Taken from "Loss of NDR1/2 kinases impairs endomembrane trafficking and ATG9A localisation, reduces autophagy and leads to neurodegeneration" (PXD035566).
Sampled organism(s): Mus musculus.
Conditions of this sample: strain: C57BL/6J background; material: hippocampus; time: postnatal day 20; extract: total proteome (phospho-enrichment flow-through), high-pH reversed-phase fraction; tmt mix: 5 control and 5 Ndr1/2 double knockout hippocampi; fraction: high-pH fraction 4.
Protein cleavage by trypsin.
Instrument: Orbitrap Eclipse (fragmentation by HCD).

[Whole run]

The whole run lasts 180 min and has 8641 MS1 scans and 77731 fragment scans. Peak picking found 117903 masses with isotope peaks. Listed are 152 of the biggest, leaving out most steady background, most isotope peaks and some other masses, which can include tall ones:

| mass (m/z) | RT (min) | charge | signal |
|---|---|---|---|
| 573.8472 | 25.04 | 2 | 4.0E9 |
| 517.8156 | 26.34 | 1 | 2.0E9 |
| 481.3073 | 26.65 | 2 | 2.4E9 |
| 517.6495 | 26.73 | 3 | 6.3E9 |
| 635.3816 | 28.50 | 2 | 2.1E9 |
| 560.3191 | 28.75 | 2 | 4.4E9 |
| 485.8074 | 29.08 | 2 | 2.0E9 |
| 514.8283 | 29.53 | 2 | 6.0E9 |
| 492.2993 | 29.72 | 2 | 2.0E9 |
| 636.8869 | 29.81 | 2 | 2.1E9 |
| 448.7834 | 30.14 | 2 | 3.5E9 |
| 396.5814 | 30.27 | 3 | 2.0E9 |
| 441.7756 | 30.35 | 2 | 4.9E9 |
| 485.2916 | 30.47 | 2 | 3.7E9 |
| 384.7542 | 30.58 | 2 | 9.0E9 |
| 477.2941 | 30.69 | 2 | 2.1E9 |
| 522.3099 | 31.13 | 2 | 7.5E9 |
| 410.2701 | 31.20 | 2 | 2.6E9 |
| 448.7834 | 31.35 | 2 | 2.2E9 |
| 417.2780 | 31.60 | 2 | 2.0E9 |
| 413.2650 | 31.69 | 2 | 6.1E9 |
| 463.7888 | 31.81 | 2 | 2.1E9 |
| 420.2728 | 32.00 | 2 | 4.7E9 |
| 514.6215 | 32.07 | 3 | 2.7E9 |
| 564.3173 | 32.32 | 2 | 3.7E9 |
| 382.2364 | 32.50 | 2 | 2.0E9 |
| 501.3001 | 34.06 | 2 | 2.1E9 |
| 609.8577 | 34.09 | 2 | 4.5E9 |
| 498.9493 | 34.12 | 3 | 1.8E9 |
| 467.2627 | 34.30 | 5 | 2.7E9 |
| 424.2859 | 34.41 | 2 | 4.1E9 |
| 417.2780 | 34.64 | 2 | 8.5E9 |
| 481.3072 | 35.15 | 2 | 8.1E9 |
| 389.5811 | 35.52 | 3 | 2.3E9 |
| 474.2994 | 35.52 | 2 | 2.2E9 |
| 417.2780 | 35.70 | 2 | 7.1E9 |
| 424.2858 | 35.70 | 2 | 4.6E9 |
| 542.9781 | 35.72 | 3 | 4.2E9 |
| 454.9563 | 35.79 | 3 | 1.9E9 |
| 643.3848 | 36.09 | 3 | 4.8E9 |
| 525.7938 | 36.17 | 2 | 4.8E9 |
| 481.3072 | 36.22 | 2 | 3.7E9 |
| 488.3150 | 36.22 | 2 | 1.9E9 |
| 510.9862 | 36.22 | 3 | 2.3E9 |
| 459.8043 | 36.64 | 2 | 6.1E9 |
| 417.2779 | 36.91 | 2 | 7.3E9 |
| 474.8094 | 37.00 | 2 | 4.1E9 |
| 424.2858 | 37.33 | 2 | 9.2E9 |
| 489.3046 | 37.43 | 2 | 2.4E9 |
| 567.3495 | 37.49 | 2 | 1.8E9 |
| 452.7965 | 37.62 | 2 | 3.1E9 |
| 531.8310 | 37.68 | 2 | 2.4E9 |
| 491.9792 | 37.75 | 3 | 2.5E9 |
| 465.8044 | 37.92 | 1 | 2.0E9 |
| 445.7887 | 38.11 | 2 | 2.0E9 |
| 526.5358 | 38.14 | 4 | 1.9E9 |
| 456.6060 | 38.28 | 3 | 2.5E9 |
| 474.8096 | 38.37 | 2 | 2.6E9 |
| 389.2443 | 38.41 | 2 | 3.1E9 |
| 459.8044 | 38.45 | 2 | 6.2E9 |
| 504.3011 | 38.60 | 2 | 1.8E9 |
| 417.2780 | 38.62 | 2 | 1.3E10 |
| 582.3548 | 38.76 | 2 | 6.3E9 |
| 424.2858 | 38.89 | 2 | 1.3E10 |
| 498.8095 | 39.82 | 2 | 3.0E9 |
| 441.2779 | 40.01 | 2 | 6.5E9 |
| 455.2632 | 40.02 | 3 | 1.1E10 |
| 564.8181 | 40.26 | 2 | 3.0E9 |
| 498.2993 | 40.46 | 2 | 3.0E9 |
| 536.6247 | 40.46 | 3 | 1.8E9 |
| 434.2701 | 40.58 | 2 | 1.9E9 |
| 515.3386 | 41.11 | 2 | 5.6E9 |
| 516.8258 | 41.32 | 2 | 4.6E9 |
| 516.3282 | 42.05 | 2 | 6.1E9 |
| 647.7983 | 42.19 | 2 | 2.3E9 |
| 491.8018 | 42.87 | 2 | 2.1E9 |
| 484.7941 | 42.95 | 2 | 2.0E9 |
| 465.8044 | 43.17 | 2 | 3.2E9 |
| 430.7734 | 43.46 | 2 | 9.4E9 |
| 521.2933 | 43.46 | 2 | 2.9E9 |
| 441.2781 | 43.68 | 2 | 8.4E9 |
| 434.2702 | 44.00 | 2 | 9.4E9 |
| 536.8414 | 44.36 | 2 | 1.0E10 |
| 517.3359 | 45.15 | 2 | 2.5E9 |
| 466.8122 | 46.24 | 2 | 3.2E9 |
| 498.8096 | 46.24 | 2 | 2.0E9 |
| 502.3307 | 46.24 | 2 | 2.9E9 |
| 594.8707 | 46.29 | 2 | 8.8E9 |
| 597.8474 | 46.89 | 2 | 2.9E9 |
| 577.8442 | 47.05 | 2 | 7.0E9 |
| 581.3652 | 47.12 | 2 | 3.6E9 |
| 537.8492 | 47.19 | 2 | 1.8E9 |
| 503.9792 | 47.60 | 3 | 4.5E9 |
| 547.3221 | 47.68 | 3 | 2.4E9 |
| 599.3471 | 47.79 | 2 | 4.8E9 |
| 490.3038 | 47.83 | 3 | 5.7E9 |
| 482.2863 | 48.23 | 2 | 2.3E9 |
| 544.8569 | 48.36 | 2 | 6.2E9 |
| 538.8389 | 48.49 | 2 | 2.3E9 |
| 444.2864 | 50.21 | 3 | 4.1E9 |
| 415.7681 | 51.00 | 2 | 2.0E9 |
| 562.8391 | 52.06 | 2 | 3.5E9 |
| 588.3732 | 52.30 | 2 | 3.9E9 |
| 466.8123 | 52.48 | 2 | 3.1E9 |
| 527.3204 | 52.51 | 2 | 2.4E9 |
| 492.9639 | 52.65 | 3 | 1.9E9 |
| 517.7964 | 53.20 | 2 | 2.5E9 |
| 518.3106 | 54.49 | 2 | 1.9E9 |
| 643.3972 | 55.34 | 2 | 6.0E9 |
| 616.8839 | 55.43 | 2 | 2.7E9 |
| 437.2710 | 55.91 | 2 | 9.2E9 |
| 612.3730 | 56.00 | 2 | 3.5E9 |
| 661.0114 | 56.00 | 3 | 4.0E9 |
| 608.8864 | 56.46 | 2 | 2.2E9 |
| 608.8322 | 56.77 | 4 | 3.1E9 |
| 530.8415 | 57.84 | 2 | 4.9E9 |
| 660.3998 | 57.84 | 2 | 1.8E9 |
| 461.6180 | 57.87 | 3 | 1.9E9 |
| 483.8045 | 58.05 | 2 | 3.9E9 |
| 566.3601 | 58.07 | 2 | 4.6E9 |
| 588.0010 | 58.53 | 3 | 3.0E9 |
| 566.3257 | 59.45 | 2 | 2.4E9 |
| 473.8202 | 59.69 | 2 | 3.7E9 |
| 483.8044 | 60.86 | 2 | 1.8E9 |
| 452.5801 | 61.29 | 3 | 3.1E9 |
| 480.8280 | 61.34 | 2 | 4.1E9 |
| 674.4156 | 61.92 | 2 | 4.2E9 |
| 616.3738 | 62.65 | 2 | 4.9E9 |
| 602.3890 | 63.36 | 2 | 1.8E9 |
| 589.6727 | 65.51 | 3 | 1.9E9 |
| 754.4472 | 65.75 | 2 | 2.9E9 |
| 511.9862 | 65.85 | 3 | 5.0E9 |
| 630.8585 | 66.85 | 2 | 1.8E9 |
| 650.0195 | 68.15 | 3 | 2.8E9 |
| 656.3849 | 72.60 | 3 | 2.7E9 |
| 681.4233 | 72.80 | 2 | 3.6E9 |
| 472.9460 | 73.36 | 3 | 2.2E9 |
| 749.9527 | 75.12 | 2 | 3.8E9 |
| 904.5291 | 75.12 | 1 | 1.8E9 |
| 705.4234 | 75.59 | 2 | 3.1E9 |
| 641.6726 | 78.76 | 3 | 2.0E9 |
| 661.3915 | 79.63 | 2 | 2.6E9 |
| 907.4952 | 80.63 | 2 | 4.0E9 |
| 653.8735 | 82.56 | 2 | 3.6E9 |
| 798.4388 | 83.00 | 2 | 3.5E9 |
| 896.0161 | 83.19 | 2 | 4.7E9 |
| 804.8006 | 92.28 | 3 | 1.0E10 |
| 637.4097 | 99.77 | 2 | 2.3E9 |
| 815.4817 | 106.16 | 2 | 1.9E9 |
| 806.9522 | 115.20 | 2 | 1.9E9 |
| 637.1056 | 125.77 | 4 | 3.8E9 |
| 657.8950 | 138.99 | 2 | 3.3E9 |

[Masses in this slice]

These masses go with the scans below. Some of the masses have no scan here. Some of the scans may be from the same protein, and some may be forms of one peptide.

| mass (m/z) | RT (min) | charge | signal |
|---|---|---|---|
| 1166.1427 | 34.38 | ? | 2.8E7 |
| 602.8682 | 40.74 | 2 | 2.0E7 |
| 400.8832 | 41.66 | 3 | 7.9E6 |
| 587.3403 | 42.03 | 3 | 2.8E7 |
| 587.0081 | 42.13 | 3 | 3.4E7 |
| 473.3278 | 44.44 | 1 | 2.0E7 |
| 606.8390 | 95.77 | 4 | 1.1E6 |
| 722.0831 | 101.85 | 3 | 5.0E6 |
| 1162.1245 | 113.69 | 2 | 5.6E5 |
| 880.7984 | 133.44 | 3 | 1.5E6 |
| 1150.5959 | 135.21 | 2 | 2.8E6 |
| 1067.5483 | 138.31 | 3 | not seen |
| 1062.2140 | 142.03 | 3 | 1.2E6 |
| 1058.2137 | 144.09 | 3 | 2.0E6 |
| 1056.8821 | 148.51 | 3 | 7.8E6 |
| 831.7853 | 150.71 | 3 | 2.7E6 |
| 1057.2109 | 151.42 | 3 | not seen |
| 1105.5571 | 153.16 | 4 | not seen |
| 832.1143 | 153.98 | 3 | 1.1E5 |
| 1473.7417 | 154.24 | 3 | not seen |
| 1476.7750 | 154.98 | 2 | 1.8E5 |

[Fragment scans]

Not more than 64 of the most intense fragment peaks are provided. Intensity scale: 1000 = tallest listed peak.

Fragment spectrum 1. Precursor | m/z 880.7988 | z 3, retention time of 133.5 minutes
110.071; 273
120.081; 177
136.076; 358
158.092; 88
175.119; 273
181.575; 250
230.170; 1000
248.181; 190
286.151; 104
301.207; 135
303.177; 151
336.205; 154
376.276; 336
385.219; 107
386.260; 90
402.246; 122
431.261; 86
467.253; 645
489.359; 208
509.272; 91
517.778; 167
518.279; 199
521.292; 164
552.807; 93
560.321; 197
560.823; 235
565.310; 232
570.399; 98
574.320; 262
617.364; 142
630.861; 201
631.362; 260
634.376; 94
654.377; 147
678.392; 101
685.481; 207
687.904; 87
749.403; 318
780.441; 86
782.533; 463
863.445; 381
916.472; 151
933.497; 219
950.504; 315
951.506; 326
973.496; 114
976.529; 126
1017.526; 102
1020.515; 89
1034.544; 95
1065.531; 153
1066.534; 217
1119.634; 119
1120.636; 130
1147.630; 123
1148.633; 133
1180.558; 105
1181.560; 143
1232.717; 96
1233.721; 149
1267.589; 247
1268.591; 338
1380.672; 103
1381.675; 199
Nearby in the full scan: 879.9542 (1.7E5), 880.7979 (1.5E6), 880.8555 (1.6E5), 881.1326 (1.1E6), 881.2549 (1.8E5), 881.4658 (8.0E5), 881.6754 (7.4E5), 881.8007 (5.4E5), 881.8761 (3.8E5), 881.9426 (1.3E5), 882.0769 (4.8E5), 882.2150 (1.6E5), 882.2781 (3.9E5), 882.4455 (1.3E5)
Possible sequences:
  (tmt)-GLRDFDTLLLSDDGNTLYVGAR	99%
Source protein: Semaphorin-4A (Sema4a, Q62178)
Labelled peaks:
120.081 imm. F
136.076 imm. Y
158.092 y1-NH3
175.119 y1
230.170 tag ion
286.151 y3-NH3
303.177 y3
336.205 b4++
385.219 y4-NH3
402.246 y4
467.253 b6++
517.778 b7++
518.279 b7++ 13C
565.310 y5
574.320 b8++
630.861 b9++
631.362 b9++ 13C
654.377 b4-NH3
678.392 y6
916.472 b6-NH3
933.497 b6
950.504 y9
951.506 y9 13C
973.496 b16-NH3++
1017.526 b7-NH3
1034.544 b7
1065.531 y10
1119.634 a8
1120.636 a8 13C
1147.630 b8
1148.633 b8 13C
1180.558 y11
1181.560 y11 13C
1267.589 y12
1268.591 y12 13C
1380.672 y13
Another precursor seems to contribute: (tmt)-AYGLDNIPEDLRDPFYIDQYEQEHIK(tmt)PPVIK(tmt) (5+, m/z 881.48): y1 376.276, y2 489.359, b3 521.292, b4 634.376, y4 685.481, b5 749.403, y5 782.533, b6 863.445, b7 976.529

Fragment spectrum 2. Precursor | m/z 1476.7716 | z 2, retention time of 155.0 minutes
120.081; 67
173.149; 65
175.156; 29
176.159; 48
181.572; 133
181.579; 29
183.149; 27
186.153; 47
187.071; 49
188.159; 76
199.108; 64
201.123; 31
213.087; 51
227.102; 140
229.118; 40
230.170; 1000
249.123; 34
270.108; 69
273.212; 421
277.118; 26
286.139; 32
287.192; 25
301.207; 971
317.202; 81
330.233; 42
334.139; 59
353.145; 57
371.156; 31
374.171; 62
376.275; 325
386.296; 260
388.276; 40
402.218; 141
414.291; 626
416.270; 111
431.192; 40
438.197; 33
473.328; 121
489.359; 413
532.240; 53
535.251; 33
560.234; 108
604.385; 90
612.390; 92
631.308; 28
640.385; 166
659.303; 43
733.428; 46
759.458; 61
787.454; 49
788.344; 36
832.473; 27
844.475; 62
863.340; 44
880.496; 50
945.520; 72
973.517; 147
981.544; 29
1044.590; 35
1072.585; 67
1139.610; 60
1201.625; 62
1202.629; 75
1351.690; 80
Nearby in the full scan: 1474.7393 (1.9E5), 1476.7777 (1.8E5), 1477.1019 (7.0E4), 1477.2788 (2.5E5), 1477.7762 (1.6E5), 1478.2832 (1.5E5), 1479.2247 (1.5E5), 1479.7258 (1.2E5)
Possible sequences:
  (tmt)-ALPEFGEVEISSLPDGTTFEDIK(tmt)	99%
Source protein: Transcription factor RFX3 (Rfx3, P48381)
Labelled peaks:
120.081 imm. F
187.071 int GE
199.108 int PE-CO
201.123 int IS
213.087 int PD
227.102 int PE
229.118 int EV
230.170 tag ion
249.123 int TF
270.108 int PDG
273.212 a1
277.118 int EF
286.139 int GEV
301.207 b1
334.139 int EFG
371.156 int PDGT
374.171 int PEF
376.275 y1
386.296 a2
414.291 b2
431.192 int PEFG
489.359 y2
560.234 int PEFGE
604.385 y3
612.390 a4
640.385 b4
659.303 int PEFGEV
733.428 y4
759.458 a5
787.454 b5
844.475 b6
880.496 y5
945.520 a7
973.517 b7
981.544 y6
1044.590 a8
1072.585 b8
1139.610 y8
1201.625 b9
1202.629 b9 13C
1351.690 y10

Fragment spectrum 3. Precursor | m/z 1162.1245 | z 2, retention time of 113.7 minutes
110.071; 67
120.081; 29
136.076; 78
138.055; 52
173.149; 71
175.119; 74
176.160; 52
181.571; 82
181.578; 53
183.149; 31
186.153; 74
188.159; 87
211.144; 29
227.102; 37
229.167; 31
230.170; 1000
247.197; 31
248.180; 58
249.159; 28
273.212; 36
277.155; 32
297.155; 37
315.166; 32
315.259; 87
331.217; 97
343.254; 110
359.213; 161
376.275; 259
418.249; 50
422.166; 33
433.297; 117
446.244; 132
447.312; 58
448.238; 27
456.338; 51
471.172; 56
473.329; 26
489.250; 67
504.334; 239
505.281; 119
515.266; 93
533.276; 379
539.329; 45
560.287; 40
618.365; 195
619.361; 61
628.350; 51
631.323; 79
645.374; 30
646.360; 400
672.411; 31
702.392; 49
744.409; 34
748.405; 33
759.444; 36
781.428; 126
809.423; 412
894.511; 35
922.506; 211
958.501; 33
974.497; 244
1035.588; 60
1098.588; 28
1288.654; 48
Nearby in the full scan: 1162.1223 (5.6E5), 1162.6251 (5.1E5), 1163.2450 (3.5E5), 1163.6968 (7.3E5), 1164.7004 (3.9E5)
Possible sequences:
  (tmt)-ESSIYLIGGSIPEEDAGK(tmt)	99%
Source protein: Omega-amidase NIT2 (Nit2, Q9JHW2)
Labelled peaks:
136.076 imm. Y
183.149 int IP-CO
211.144 int IP
227.102 int PE
230.170 tag ion
249.159 int IY-CO
277.155 int IY
315.166 int IGGS
331.217 a1
359.213 b1
376.275 y1
418.249 a2
433.297 y2
446.244 b2
471.172 int PEED
504.334 y3
505.281 a3
515.266 b3-H2O
533.276 b3
618.365 a4
619.361 y4
628.350 b4-H2O
646.360 b4
748.405 y5
781.428 a5
809.423 b5
894.511 a6
922.506 b6
974.497 y7
1035.588 b7
1288.654 y11

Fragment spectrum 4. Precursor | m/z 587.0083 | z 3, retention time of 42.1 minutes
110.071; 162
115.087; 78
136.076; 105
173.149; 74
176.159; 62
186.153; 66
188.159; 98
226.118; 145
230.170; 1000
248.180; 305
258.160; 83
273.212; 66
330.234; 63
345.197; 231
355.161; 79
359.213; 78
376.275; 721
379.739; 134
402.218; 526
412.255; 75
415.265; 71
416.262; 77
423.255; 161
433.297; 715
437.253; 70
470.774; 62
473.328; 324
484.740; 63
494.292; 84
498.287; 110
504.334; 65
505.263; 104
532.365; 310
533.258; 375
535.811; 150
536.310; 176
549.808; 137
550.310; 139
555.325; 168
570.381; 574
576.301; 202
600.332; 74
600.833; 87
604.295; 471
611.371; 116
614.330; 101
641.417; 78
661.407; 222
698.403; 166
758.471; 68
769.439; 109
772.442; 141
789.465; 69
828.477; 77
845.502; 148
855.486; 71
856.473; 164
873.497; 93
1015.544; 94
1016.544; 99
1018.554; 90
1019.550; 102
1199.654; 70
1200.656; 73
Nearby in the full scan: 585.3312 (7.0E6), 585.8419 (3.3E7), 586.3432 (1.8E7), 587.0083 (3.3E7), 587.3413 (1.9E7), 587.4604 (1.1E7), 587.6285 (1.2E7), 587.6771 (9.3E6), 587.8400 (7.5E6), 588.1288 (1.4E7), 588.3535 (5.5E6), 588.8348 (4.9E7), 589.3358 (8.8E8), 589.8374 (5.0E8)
Possible sequences:
  (tmt)-ERLSASPQEVGK(tmt)	90%
  (tmt)-M(ox)GRVSPPQERK(tmt)	5%
Another sequence also explains some of the peaks.
Labelled peaks for the leading candidate:
230.170 tag ion
258.160 b2++
355.161 int PQE
359.213 b1
376.275 y1
433.297 y2
437.253 b6++
498.287 b2-NH3
532.365 y3
549.808 b8++
550.310 b8++ 13C
611.371 b3-NH3
614.330 b9++
661.407 y4
698.403 b4-NH3
769.439 b5-NH3
772.442 y5-NH3
789.465 y5
845.502 a6
855.486 b6-H2O
856.473 b6-NH3
873.497 b6

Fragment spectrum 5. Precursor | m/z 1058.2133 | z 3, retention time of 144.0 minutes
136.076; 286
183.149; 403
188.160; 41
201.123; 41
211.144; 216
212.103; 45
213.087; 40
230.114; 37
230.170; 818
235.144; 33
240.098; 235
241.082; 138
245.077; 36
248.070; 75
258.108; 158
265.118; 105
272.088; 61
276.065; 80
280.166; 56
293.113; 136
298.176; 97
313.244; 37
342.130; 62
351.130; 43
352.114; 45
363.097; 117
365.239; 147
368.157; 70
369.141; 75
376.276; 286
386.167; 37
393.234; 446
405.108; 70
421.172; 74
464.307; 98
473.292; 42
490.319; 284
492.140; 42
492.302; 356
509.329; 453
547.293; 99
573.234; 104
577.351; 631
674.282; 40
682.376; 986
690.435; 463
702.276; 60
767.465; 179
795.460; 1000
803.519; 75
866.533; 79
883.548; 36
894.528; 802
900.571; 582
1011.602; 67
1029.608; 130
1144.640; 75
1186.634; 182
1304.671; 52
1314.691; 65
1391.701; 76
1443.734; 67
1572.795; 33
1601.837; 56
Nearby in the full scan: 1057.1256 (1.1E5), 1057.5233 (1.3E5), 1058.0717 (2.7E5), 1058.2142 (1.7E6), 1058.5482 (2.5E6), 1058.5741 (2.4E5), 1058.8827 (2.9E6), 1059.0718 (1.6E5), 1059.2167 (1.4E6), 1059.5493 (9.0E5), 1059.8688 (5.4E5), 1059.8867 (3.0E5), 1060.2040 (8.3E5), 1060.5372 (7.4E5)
Possible sequences:
  (tmt)-YVW(kyn)LVYEQEQPLSC(cam)DEPILSNK(tmt)	90%
Source protein: Phosphatidylethanolamine-binding protein 1 (Pebp1, P70296)
Labelled peaks:
136.076 imm. Y
183.149 int PL-CO
201.123 int LS
211.144 int PL
230.114 int EQ-CO
230.170 tag ion
240.098 int EQ-H2O
245.077 int DE
248.070 int SC(cam)
258.108 int EQ
265.118 int YE-CO
276.065 int C(cam)D
280.166 int PLS-H2O
293.113 int YE
298.176 int PLS
342.130 int DEP
363.097 int SC(cam)D
365.239 a1
368.157 int QEQ-H2O
376.276 y1
386.167 int QEQ
393.234 b1
405.108 int C(cam)DE
421.172 int YEQ
464.307 a2
473.292 y2-NH3
490.319 y2
492.140 int SC(cam)DE
492.302 b2
573.234 int PLSC(cam)D
577.351 y3
682.376 b3
690.435 y4
702.276 int PLSC(cam)DE
767.465 a4
795.460 b4
803.519 y5
866.533 a5
883.548 y6-NH3
894.528 b5
900.571 y6
1011.602 y7-H2O
1029.608 y7
1144.640 y8
1186.634 b7
1304.671 y9
1314.691 b8
1391.701 y10
1443.734 b9
1601.837 y12

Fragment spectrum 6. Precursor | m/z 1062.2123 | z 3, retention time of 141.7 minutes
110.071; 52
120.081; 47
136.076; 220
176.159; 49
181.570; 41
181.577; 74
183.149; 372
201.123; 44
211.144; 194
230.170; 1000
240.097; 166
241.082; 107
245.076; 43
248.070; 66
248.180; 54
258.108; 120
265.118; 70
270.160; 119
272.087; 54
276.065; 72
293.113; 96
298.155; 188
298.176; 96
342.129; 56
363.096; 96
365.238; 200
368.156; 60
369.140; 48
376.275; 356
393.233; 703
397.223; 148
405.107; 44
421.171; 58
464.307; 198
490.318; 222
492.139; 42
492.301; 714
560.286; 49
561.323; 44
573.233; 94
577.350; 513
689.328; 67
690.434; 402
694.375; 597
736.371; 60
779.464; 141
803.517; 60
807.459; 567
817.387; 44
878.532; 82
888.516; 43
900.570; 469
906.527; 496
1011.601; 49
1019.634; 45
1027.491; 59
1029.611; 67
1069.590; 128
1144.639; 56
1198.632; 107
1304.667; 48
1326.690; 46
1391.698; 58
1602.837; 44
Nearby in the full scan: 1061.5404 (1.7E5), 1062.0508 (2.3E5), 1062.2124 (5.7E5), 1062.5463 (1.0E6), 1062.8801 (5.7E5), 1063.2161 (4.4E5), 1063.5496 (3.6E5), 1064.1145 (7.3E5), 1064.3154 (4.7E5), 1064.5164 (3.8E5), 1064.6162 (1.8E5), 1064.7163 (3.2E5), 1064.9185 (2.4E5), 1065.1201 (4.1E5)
Compared with scan 5, the neutral mass is about 12.00 Da heavier. The peaks in common include that scan's y3, y4, y5, y6, y7, y8, y9 and y10. Shifted by that mass: that scan's b3 to 694.375, b4 to 807.459, b5 to 906.527, b7 to 1198.632, b8 to 1326.690.
Possible sequences:
  (tmt)-YVW(ox)LVYEQEQPLSC(cam)DEPILSNK(tmt)	90%
Source protein: Phosphatidylethanolamine-binding protein 1 (Pebp1, P70296)
Labelled peaks:
136.076 imm. Y
183.149 int PL-CO
201.123 int LS
211.144 int PL
230.170 tag ion
240.097 int EQ-H2O
245.076 int DE
248.070 int SC(cam)
258.108 int EQ
265.118 int YE-CO
276.065 int C(cam)D
293.113 int YE
298.176 int PLS
342.129 int DEP
363.096 int SC(cam)D
365.238 a1
376.275 y1
393.233 b1
405.107 int C(cam)DE
421.171 int YEQ
464.307 a2
490.318 y2
492.139 int SC(cam)DE
492.301 b2
573.233 int PLSC(cam)D
577.350 y3
690.434 y4
694.375 b3
779.464 a4
803.517 y5
807.459 b4
878.532 a5
888.516 b5-H2O
900.570 y6
906.527 b5
1011.601 y7-H2O
1029.611 y7
1069.590 b6
1144.639 y8
1198.632 b7
1304.667 y9
1326.690 b8
1391.698 y10

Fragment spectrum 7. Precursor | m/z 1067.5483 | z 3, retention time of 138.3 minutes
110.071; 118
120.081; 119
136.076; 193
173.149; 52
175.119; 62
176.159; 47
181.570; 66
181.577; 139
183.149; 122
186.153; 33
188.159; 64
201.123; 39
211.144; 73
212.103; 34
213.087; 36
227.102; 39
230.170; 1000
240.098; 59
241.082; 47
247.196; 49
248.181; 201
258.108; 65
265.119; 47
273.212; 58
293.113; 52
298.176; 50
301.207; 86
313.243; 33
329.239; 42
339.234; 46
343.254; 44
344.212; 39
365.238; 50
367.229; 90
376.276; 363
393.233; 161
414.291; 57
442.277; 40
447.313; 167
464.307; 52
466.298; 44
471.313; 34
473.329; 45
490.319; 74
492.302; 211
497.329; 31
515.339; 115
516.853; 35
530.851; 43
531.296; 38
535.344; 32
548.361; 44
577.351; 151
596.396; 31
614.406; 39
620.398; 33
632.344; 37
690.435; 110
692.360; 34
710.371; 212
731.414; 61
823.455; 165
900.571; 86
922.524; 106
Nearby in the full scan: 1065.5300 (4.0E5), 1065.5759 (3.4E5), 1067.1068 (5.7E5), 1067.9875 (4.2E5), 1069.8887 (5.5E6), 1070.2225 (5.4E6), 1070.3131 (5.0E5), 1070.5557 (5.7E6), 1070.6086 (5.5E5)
Possible sequences:
  (tmt)-YVW(diox)LVYEQEQPLSC(cam)DEPILSNK(tmt)	40%
Source protein: Phosphatidylethanolamine-binding protein 1 (Pebp1, P70296), if the peptide is right
Labelled peaks:
136.076 imm. Y
230.170 tag ion
298.176 int PLS
365.238 a1
376.276 y1
393.233 b1
442.277 y6-NH3++
464.307 a2
490.319 y2
492.302 b2
577.351 y3
690.435 y4
692.360 b3-H2O
710.371 b3
823.455 b4
900.571 y6
922.524 b5

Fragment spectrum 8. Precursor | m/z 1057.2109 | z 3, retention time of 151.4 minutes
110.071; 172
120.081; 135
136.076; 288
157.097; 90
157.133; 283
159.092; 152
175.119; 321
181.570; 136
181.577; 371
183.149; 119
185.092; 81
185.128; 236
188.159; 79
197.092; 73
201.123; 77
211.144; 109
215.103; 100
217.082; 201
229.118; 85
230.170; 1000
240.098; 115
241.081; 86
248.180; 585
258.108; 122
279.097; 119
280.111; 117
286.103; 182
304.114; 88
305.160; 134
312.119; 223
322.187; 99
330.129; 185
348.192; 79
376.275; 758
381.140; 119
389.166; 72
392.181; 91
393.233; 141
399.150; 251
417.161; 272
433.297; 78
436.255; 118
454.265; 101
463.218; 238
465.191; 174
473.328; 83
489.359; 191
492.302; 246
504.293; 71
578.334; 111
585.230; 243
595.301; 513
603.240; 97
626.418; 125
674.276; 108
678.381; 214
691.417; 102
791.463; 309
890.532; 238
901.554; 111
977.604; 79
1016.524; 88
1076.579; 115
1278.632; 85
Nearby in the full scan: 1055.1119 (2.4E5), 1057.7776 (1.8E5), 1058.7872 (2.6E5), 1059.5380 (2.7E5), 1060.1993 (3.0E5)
Compared with scan 5, this peptide measures about 3.01 Da lighter. The peaks in common include scan 5's b1, b2 and y1.
Possible sequences:
  (tmt)-YVWLVYEQEQPLSC(cam)DEPILSN(deam)K(tmt)	90%
Source protein: Phosphatidylethanolamine-binding protein 1 (Pebp1, P70296)
Labelled peaks:
136.076 imm. Y
159.092 imm. W
230.170 tag ion
376.275 y1
392.181 int VYE
393.233 b1
492.302 b2
578.334 y3
678.381 b3
691.417 y4
791.463 b4
890.532 b5
901.554 y6

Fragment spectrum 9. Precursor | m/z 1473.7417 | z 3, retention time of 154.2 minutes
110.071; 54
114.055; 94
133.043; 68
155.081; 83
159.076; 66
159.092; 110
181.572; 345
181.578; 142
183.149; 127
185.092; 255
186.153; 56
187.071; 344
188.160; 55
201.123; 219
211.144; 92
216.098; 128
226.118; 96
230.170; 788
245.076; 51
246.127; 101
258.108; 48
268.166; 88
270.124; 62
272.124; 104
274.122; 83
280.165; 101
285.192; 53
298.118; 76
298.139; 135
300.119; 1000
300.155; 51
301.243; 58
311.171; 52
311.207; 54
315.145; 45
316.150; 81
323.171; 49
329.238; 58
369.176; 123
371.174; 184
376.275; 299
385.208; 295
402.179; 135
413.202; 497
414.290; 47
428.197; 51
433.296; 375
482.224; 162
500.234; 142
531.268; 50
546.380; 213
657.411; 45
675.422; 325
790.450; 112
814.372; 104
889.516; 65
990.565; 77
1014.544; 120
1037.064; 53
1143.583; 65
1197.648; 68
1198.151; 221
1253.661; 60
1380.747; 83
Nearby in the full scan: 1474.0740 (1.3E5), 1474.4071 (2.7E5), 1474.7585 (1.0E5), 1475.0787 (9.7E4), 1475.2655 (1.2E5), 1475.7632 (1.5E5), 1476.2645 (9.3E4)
Possible sequences:
  (ac)-AADISQWAGPLC(cam)LQEVDEPPQHALRVDYAGVTVDELGK(tmt)	90%
Source protein: Phosphatidylethanolamine-binding protein 1 (Pebp1, P70296)
Labelled peaks:
110.071 imm. H
114.055 b1
133.043 imm. C(cam)
155.081 int GP
159.076 int AD-CO
159.092 imm. W
183.149 int PL-CO
185.092 b2
187.071 int AD
201.123 int IS
211.144 int PL
216.098 int SQ
226.118 int PQ
230.170 tag ion
245.076 int DE
246.127 int LC(cam)-CO
258.108 int QE
268.166 int GPL
272.124 a3
274.122 int LC(cam)
298.139 int DIS-H2O
300.119 b3
300.155 int ADI
315.145 int QW
316.150 int DIS
323.171 int PPQ
371.174 int PLC(cam)
376.275 y1
385.208 a4
402.179 int SQW
413.202 b4
428.197 int GPLC(cam)
433.296 y2
482.224 b5-H2O
500.234 b5
531.268 int PPQHA
546.380 y3
657.411 y4-H2O
675.422 y4
790.450 y5
814.372 b7
889.516 y6
990.565 y7
1197.648 y20++
1253.661 y21-NH3++
1380.747 y11

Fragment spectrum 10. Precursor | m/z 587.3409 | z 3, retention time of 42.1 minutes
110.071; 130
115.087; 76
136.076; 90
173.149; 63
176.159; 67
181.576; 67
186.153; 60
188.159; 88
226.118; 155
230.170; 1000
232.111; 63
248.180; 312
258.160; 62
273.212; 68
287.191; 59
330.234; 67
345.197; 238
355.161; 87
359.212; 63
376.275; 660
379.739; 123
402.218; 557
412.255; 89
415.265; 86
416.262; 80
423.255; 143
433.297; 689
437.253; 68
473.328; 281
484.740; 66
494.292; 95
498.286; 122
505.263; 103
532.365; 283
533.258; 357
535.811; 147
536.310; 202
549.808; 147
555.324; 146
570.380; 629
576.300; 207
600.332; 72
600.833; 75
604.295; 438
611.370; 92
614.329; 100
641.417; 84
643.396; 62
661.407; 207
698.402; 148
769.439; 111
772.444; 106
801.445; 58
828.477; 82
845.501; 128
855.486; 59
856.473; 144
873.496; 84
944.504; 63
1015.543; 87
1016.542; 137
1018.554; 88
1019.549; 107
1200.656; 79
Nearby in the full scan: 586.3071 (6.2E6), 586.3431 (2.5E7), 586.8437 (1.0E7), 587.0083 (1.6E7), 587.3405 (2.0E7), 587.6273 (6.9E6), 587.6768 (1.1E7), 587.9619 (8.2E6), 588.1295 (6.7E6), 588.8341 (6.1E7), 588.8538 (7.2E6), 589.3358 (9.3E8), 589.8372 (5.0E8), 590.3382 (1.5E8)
Possible sequences:
  (tmt)-ERLSASPQEVGK(tmt) selected as M+1	90%
Labelled peaks:
230.170 tag ion
258.160 b2++
355.161 int PQE
359.212 b1
376.275 y1
433.297 y2
437.253 b6++
498.286 b2-NH3
532.365 y3
549.808 b8++
611.370 b3-NH3
614.329 b9++
643.396 y4-H2O
661.407 y4
698.402 b4-NH3
769.439 b5-NH3
772.444 y5-NH3
845.501 a6
855.486 b6-H2O
856.473 b6-NH3
873.496 b6

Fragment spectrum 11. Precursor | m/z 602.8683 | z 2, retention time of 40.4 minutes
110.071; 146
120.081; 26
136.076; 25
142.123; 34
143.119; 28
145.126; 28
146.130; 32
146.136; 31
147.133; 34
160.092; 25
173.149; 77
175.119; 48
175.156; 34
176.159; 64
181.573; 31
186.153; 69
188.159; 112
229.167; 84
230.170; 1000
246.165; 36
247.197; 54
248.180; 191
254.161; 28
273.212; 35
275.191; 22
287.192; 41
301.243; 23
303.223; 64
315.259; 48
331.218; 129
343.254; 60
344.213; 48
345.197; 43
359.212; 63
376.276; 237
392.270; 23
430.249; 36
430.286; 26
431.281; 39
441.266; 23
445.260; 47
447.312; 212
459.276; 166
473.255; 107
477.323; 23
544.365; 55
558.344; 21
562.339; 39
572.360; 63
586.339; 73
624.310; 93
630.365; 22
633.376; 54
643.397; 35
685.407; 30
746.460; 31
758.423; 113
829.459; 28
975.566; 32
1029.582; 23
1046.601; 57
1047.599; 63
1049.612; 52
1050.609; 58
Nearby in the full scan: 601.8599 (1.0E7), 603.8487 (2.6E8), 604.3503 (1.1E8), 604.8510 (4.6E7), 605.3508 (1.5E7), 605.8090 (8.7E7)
Possible sequences:
  (tmt)-TQIADAK(tmt)	99%
Source protein: Inter-alpha-trypsin inhibitor heavy chain H2 (Itih2, Q61703)
Labelled peaks:
230.170 tag ion
303.223 a1
331.218 b1
376.276 y1
430.286 y2-NH3
431.281 a2
441.266 b2-H2O
447.312 y2
459.276 b2
544.365 a3
562.339 y3
572.360 b3
633.376 y4
643.397 b4
746.460 y5
758.423 b5
829.459 b6

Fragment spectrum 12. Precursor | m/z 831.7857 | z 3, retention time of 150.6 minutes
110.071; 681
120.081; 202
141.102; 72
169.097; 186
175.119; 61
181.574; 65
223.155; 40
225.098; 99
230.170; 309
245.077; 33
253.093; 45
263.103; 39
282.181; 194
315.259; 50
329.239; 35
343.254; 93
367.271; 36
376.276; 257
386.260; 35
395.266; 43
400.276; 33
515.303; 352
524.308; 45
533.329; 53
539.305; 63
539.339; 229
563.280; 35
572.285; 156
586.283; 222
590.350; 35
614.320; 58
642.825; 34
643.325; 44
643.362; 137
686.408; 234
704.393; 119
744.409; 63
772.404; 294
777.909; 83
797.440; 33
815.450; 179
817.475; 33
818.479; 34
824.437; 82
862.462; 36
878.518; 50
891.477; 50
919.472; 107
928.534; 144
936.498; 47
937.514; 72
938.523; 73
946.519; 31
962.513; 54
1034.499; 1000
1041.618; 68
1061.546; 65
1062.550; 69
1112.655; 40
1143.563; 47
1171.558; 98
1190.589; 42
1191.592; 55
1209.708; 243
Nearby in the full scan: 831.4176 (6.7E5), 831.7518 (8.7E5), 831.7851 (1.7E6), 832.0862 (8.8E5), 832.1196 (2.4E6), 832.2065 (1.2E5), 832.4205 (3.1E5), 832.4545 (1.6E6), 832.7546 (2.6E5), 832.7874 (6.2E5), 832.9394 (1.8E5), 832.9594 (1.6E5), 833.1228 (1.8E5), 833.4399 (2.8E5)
Possible sequences:
  (tmt)-IGDQEFDHLPALLEFYK(tmt)	99%
Source protein: Crk-like protein (Crkl, P47941)
Labelled peaks:
110.071 imm. H
120.081 imm. F
141.102 int PA-CO
169.097 int PA
225.098 int DH-CO
230.170 tag ion
253.093 int DH
263.103 int FD
282.181 int LPA
315.259 a1
343.254 b1
376.276 y1
395.266 int LPAL
400.276 b2
515.303 b3
524.308 int PALLE
539.339 y2
586.283 b8++
642.825 b9++
643.325 b9++ 13C
643.362 b4
686.408 y3
744.409 a5
772.404 b5
797.440 y4-H2O
815.450 y4
891.477 a6
919.472 b6
928.534 y5
1034.499 b7
1041.618 y6
1112.655 y7
1143.563 a8
1171.558 b8
1209.708 y8

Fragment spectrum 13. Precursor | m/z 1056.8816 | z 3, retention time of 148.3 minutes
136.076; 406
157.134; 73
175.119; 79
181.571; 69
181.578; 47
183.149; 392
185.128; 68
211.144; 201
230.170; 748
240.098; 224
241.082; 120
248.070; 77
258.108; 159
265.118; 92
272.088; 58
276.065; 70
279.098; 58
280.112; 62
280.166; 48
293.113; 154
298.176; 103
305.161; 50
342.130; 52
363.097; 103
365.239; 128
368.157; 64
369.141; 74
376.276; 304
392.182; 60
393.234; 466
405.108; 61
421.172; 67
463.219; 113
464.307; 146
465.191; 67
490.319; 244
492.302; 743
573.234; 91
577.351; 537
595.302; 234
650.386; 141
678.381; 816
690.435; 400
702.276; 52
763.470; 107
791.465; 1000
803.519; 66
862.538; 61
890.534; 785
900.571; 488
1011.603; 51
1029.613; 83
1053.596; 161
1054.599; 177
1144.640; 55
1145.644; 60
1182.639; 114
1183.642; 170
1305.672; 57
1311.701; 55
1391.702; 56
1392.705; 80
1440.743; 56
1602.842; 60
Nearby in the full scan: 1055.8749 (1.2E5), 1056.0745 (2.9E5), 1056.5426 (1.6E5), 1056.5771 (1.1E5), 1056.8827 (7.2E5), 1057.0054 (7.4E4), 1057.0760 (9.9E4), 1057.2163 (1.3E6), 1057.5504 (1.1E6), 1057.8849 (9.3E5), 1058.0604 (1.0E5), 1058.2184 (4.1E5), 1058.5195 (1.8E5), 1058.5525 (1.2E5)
Compared with scan 8, this peptide measures about 0.99 Da lighter. Recurring here: that scan's b1, b2, b3, b4, b5 and y1. Moved by the same mass: scan 8's y3 to 577.351, y4 to 690.435, y6 to 900.571.
Possible sequences:
  (tmt)-YVWLVYEQEQPLSC(cam)DEPILSNK(tmt)	99%
Source protein: Phosphatidylethanolamine-binding protein 1 (Pebp1, P70296)
Labelled peaks:
136.076 imm. Y
183.149 int PL-CO
211.144 int PL
230.170 tag ion
240.098 int EQ-H2O
248.070 int SC(cam)
258.108 int EQ
265.118 int YE-CO
276.065 int C(cam)D
280.166 int PLS-H2O
293.113 int YE
298.176 int PLS
342.130 int DEP
363.097 int SC(cam)D
365.239 a1
376.276 y1
392.182 int VYE
393.234 b1
405.108 int C(cam)DE
421.172 int YEQ
464.307 a2
490.319 y2
492.302 b2
573.234 int PLSC(cam)D
577.351 y3
650.386 a3
678.381 b3
690.435 y4
702.276 int PLSC(cam)DE
763.470 a4
791.465 b4
803.519 y5
862.538 a5
890.534 b5
900.571 y6
1011.603 y7-H2O
1029.613 y7
1053.596 b6
1054.599 b6 13C
1144.640 y8
1145.644 y8 13C
1182.639 b7
1391.702 y10
1392.705 y10 13C

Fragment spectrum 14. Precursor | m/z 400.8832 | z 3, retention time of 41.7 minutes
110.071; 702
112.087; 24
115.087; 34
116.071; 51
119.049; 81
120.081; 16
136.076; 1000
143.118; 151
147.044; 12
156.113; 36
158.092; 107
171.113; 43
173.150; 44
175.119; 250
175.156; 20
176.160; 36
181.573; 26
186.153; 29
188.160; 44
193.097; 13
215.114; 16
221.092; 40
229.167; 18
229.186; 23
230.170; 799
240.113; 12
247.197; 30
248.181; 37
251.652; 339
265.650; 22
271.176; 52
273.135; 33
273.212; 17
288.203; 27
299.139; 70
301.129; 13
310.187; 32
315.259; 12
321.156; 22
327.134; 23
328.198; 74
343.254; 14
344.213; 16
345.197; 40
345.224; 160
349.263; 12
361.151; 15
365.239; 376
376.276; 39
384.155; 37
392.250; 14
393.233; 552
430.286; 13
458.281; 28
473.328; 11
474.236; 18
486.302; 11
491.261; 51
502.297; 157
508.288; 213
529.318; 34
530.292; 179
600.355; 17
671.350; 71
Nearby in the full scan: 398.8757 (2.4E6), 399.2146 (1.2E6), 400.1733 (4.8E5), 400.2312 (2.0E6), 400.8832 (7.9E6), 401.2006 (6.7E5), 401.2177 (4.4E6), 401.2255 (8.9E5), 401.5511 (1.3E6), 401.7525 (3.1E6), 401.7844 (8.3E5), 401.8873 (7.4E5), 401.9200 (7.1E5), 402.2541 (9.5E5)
Possible sequences:
  (tmt)-YHYYGIR	85%
  (tmt)-YHYYGLR	15%
The sequence fits with Ile and with Leu.
Source protein: Transcription factor RFX3 (Rfx3, P48381) (or a close relative)
Labelled peaks for the leading candidate:
110.071 imm. H
112.087 imm. R-NH3
136.076 imm. Y
143.118 int GI-CO
158.092 y1-NH3
171.113 int GI
175.119 y1
193.097 int YG-CO
221.092 int YG
230.170 tag ion
265.650 b2++
271.176 y2-NH3
273.135 int HY-CO
288.203 y2
299.139 int YY-CO
301.129 int HY
327.134 int YY
328.198 y3-NH3
345.224 y3
365.239 a1
384.155 int YYG
393.233 b1
491.261 y4-NH3
502.297 a2
508.288 y4
530.292 b2
671.350 y5

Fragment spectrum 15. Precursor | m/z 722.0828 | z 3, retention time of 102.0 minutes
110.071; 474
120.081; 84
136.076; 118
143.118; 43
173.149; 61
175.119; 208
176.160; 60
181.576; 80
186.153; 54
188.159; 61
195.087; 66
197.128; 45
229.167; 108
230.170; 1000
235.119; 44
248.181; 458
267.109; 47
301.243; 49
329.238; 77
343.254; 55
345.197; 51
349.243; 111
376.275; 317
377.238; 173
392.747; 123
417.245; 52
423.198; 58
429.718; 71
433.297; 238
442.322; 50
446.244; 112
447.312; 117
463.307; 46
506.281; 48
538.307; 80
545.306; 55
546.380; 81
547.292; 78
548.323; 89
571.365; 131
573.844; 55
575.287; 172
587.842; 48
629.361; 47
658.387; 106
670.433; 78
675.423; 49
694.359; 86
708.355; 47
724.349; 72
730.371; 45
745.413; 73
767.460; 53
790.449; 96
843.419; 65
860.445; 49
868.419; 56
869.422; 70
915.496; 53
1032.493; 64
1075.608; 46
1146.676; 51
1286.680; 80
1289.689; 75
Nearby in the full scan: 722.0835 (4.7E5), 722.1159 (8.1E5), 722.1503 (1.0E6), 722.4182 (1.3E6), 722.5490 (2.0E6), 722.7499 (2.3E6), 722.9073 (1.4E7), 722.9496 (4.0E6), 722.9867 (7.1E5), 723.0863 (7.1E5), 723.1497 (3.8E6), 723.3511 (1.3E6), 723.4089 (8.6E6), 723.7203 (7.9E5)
Compared with scan 9, this peptide measures about 2254.98 Da lighter. The peaks in common include that scan's y1, y2, y3, y4 and y5.
Possible sequences:
  (tmt)-ALRVDYAGVTVDELGK(tmt)	99%
Source protein: Phosphatidylethanolamine-binding protein 1 (Pebp1, P70296)
Labelled peaks:
136.076 imm. Y
230.170 tag ion
376.275 y1
392.747 b5++
433.297 y2
538.307 b8++
546.380 y3
587.842 b9++
629.361 b10-H2O++
675.423 y4
745.413 b12++
767.460 b5-NH3
790.449 y5
1075.608 b8

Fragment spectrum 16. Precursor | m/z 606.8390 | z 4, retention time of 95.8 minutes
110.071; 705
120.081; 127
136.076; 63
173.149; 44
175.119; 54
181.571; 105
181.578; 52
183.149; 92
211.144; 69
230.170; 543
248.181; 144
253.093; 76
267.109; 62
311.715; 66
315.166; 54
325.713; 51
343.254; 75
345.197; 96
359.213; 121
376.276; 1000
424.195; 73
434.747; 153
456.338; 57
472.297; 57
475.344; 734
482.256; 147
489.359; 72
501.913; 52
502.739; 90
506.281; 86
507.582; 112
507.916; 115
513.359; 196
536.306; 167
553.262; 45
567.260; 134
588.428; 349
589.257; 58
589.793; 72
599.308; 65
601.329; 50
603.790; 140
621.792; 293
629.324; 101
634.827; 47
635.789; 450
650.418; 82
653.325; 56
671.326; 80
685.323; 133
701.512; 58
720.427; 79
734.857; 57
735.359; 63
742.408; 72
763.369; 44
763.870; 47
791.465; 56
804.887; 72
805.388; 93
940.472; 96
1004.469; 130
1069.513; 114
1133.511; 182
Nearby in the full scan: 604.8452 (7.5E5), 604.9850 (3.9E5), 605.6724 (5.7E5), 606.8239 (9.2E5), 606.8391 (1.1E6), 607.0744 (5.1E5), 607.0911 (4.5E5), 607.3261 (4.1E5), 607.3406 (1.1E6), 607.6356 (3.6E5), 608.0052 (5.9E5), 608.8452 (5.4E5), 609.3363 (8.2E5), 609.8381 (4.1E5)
Possible sequences:
  (tmt)-DHFLM(ox)DEHVVGTPLLVK(tmt)	99%
Source protein: Semaphorin-4A (Sema4a, Q62178)
Labelled peaks:
110.071 imm. H
120.081 imm. F
183.149 int PL-CO
211.144 int PL
230.170 tag ion
267.109 int EH
315.166 b3++
345.197 b1
376.276 y1
424.195 b8+++
475.344 y2
482.256 b2
502.739 b6++
567.260 b7++
588.428 y3
601.329 a3
629.324 b3
635.789 b8++
685.323 b9++
701.512 y4
734.857 b10++
735.359 b10++ 13C
742.408 b4
763.369 b11++
763.870 b11++ 13C
804.887 b12-H2O++
805.388 b12-H2O++ 13C
940.472 b6-CH4SO
1004.469 b6
1069.513 b7-CH4SO
1133.511 b7

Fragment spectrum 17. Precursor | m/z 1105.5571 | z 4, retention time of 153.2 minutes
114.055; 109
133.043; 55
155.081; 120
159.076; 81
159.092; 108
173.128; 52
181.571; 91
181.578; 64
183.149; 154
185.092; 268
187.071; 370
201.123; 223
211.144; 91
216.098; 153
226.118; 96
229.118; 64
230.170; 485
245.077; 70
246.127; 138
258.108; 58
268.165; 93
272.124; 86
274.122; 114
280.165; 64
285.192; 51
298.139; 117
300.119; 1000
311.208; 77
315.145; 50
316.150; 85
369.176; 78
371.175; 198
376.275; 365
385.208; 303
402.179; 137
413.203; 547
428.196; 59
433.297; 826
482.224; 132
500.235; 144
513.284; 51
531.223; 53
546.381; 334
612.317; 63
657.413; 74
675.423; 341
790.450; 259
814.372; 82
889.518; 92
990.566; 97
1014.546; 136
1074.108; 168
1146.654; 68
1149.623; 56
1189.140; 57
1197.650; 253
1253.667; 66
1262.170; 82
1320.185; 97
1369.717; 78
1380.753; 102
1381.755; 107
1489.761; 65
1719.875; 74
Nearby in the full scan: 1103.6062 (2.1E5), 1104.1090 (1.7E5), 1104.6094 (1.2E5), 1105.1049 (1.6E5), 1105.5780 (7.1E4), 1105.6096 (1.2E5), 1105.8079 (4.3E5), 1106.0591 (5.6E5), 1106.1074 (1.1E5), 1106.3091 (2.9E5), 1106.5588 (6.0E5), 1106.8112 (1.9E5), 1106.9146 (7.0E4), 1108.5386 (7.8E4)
Same neutral mass as scan 9, at another charge. The peaks in common include scan 9's y2, y3, y4, y5, y6, y7, y11 and y20++.
Possible sequences:
  (ac)-AADISQWAGPLC(cam)LQEVDEPPQHALRVDYAGVTVDELGK(tmt)	90%
Source protein: Phosphatidylethanolamine-binding protein 1 (Pebp1, P70296)
Labelled peaks:
114.055 b1
133.043 imm. C(cam)
155.081 int GP
159.076 int AD-CO
159.092 imm. W
173.128 int IS-CO
183.149 int PL-CO
185.092 b2
187.071 int AD
201.123 int IS
211.144 int PL
216.098 int SQ
226.118 int PQ
229.118 int DI
230.170 tag ion
245.077 int DE
246.127 int LC(cam)-CO
258.108 int QE
268.165 int GPL
272.124 a3
274.122 int LC(cam)
298.139 int DIS-H2O
300.119 b3
315.145 int QW
316.150 int DIS
371.175 int PLC(cam)
376.275 y1
385.208 a4
402.179 int SQW
413.203 b4
428.196 int GPLC(cam)
433.297 y2
482.224 b5-H2O
500.235 b5
531.223 int C(cam)LQE
546.381 y3
612.317 int PLC(cam)LQ
657.413 y4-H2O
675.423 y4
790.450 y5
814.372 b7
889.518 y6
990.566 y7
1146.654 y9
1189.140 y20-NH3++
1197.650 y20++
1253.667 y21-NH3++
1262.170 y21++
1380.753 y11
1381.755 y11 13C

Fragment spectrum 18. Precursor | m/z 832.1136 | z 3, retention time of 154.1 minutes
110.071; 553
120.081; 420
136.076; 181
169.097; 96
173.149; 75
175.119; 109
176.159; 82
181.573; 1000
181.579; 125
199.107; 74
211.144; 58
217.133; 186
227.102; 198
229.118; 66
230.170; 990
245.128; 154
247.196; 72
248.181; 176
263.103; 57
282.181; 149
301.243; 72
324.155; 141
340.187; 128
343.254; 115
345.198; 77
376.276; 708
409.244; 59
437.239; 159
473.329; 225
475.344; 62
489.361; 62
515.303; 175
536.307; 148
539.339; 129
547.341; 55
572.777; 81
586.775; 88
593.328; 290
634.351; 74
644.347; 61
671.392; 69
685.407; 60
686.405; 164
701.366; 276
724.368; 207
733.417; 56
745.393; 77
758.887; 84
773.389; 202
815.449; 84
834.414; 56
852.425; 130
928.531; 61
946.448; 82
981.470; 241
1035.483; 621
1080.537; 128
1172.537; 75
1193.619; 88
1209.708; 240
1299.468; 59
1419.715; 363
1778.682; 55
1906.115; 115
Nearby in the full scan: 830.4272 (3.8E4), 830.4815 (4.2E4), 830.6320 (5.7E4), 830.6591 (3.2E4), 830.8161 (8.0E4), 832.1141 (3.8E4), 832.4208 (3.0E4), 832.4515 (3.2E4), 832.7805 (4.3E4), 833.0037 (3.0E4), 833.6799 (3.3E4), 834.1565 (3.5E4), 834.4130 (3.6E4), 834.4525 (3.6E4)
Relative to scan 12, this peptide measures about 0.98 Da heavier. The peaks in common include that scan's b1, b3, y1, y2, y3, y4, y5 and y8. Moved by the same mass, divided by the ion's charge: scan 12's b4 to 644.347, b5 to 773.389, b7 to 1035.483, b8 to 1172.537, b8++ to 586.775.
Possible sequences:
  (tmt)-IGDQ(deam)EFDHLPALLEFYK(tmt)	99%
Source protein: Crk-like protein (Crkl, P47941)
Labelled peaks:
110.071 imm. H
120.081 imm. F
136.076 imm. Y
230.170 tag ion
282.181 int LPA
343.254 b1
376.276 y1
515.303 b3
539.339 y2
586.775 b8++
644.347 b4
686.405 y3
745.393 a5
773.389 b5
815.449 y4
928.531 y5
1035.483 b7
1172.537 b8
1209.708 y8

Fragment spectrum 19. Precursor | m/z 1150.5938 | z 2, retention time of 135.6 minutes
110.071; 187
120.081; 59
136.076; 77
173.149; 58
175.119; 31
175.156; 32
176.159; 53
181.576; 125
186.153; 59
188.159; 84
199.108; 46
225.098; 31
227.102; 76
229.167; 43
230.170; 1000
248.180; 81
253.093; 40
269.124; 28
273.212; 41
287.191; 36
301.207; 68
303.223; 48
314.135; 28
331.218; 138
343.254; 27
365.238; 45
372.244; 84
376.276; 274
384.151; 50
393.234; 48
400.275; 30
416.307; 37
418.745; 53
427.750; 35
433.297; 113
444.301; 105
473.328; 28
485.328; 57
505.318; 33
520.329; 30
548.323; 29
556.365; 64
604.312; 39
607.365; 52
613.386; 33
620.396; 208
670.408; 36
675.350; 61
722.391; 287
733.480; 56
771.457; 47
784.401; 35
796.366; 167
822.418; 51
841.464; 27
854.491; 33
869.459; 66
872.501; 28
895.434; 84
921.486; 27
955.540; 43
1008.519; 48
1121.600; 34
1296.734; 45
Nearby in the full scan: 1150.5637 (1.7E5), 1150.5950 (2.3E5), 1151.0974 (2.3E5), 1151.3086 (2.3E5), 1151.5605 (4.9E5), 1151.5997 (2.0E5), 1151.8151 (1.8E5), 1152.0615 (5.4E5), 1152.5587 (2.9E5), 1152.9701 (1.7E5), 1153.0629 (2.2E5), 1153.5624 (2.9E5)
Possible sequences:
  (tmt)-TLYDFPGNDAEDLPFK(tmt)	99%
Source protein: Crk-like protein (Crkl, P47941)
Labelled peaks:
120.081 imm. F
136.076 imm. Y
230.170 tag ion
269.124 int PGN
303.223 a1
331.218 b1
376.276 y1
384.151 int PGND
416.307 a2
444.301 b2
607.365 b3
620.396 y3
722.391 b4
733.480 y4
841.464 a5
869.459 b5
Another precursor seems to contribute: (tmt)-STGEAFVQFASQEIAEK(tmt) (2+, m/z 1150.61): y2 505.318, b4 604.312, b5 675.350, b6 822.418, b7 921.486

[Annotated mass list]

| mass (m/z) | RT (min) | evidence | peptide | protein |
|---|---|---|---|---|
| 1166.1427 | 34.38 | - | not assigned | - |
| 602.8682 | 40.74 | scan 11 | (tmt)-TQIADAK(tmt) | Itih2 |
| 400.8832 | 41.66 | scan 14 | (tmt)-YHYYGIR | Rfx3 (or a close relative) |
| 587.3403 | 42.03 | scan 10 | (tmt)-ERLSASPQEVGK(tmt) selected as M+1 | - |
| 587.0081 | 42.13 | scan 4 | (tmt)-ERLSASPQEVGK(tmt) | - |
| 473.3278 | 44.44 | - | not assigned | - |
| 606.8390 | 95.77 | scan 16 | (tmt)-DHFLM(ox)DEHVVGTPLLVK(tmt) | Sema4a |
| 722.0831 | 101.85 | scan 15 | (tmt)-ALRVDYAGVTVDELGK(tmt) | Pebp1 |
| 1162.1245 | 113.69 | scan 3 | (tmt)-ESSIYLIGGSIPEEDAGK(tmt) | Nit2 |
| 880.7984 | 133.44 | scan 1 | (tmt)-GLRDFDTLLLSDDGNTLYVGAR | Sema4a |
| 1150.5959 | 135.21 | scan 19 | (tmt)-TLYDFPGNDAEDLPFK(tmt) | Crkl |
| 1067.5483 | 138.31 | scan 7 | (tmt)-YVW(diox)LVYEQEQPLSC(cam)DEPILSNK(tmt) (only a guess) | Pebp1, if the peptide is right |
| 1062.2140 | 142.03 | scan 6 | (tmt)-YVW(ox)LVYEQEQPLSC(cam)DEPILSNK(tmt) | Pebp1 |
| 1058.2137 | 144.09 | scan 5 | (tmt)-YVW(kyn)LVYEQEQPLSC(cam)DEPILSNK(tmt) | Pebp1 |
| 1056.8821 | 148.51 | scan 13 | (tmt)-YVWLVYEQEQPLSC(cam)DEPILSNK(tmt) | Pebp1 |
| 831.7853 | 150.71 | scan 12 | (tmt)-IGDQEFDHLPALLEFYK(tmt) | Crkl |
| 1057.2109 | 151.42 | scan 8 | (tmt)-YVWLVYEQEQPLSC(cam)DEPILSN(deam)K(tmt) | Pebp1 |
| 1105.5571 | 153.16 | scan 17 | (ac)-AADISQWAGPLC(cam)LQEVDEPPQHALRVDYAGVTVDELGK(tmt) | Pebp1 |
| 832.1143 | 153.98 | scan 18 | (tmt)-IGDQ(deam)EFDHLPALLEFYK(tmt) | Crkl |
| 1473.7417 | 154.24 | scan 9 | (ac)-AADISQWAGPLC(cam)LQEVDEPPQHALRVDYAGVTVDELGK(tmt) | Pebp1 |
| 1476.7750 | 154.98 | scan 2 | (tmt)-ALPEFGEVEISSLPDGTTFEDIK(tmt) | Rfx3 |

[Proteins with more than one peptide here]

- Scans 1 and 16: 2 peptides of Semaphorin-4A (Sema4a, Q62178). These scans cover residues 60-81 and 394-410 of its 760 residues.
- Scans 2 and 14: 2 peptides of Transcription factor RFX3 (Rfx3, P48381). These scans cover residues 249-255 and 329-351 of its 749 residues. 1 of the peptides could also come from a close relative.
- Scans 5, 6, 8, 9, 13, 15 and 17: 3 peptides of Phosphatidylethanolamine-binding protein 1 (Pebp1, P70296). These scans cover residues 2-39 and 120-141 of its 187 residues. Scan 7 may belong here too.
- Scans 12, 18 and 19: 2 peptides of Crk-like protein (Crkl, P47941). These scans cover residues 73-89 and 130-145 of its 303 residues.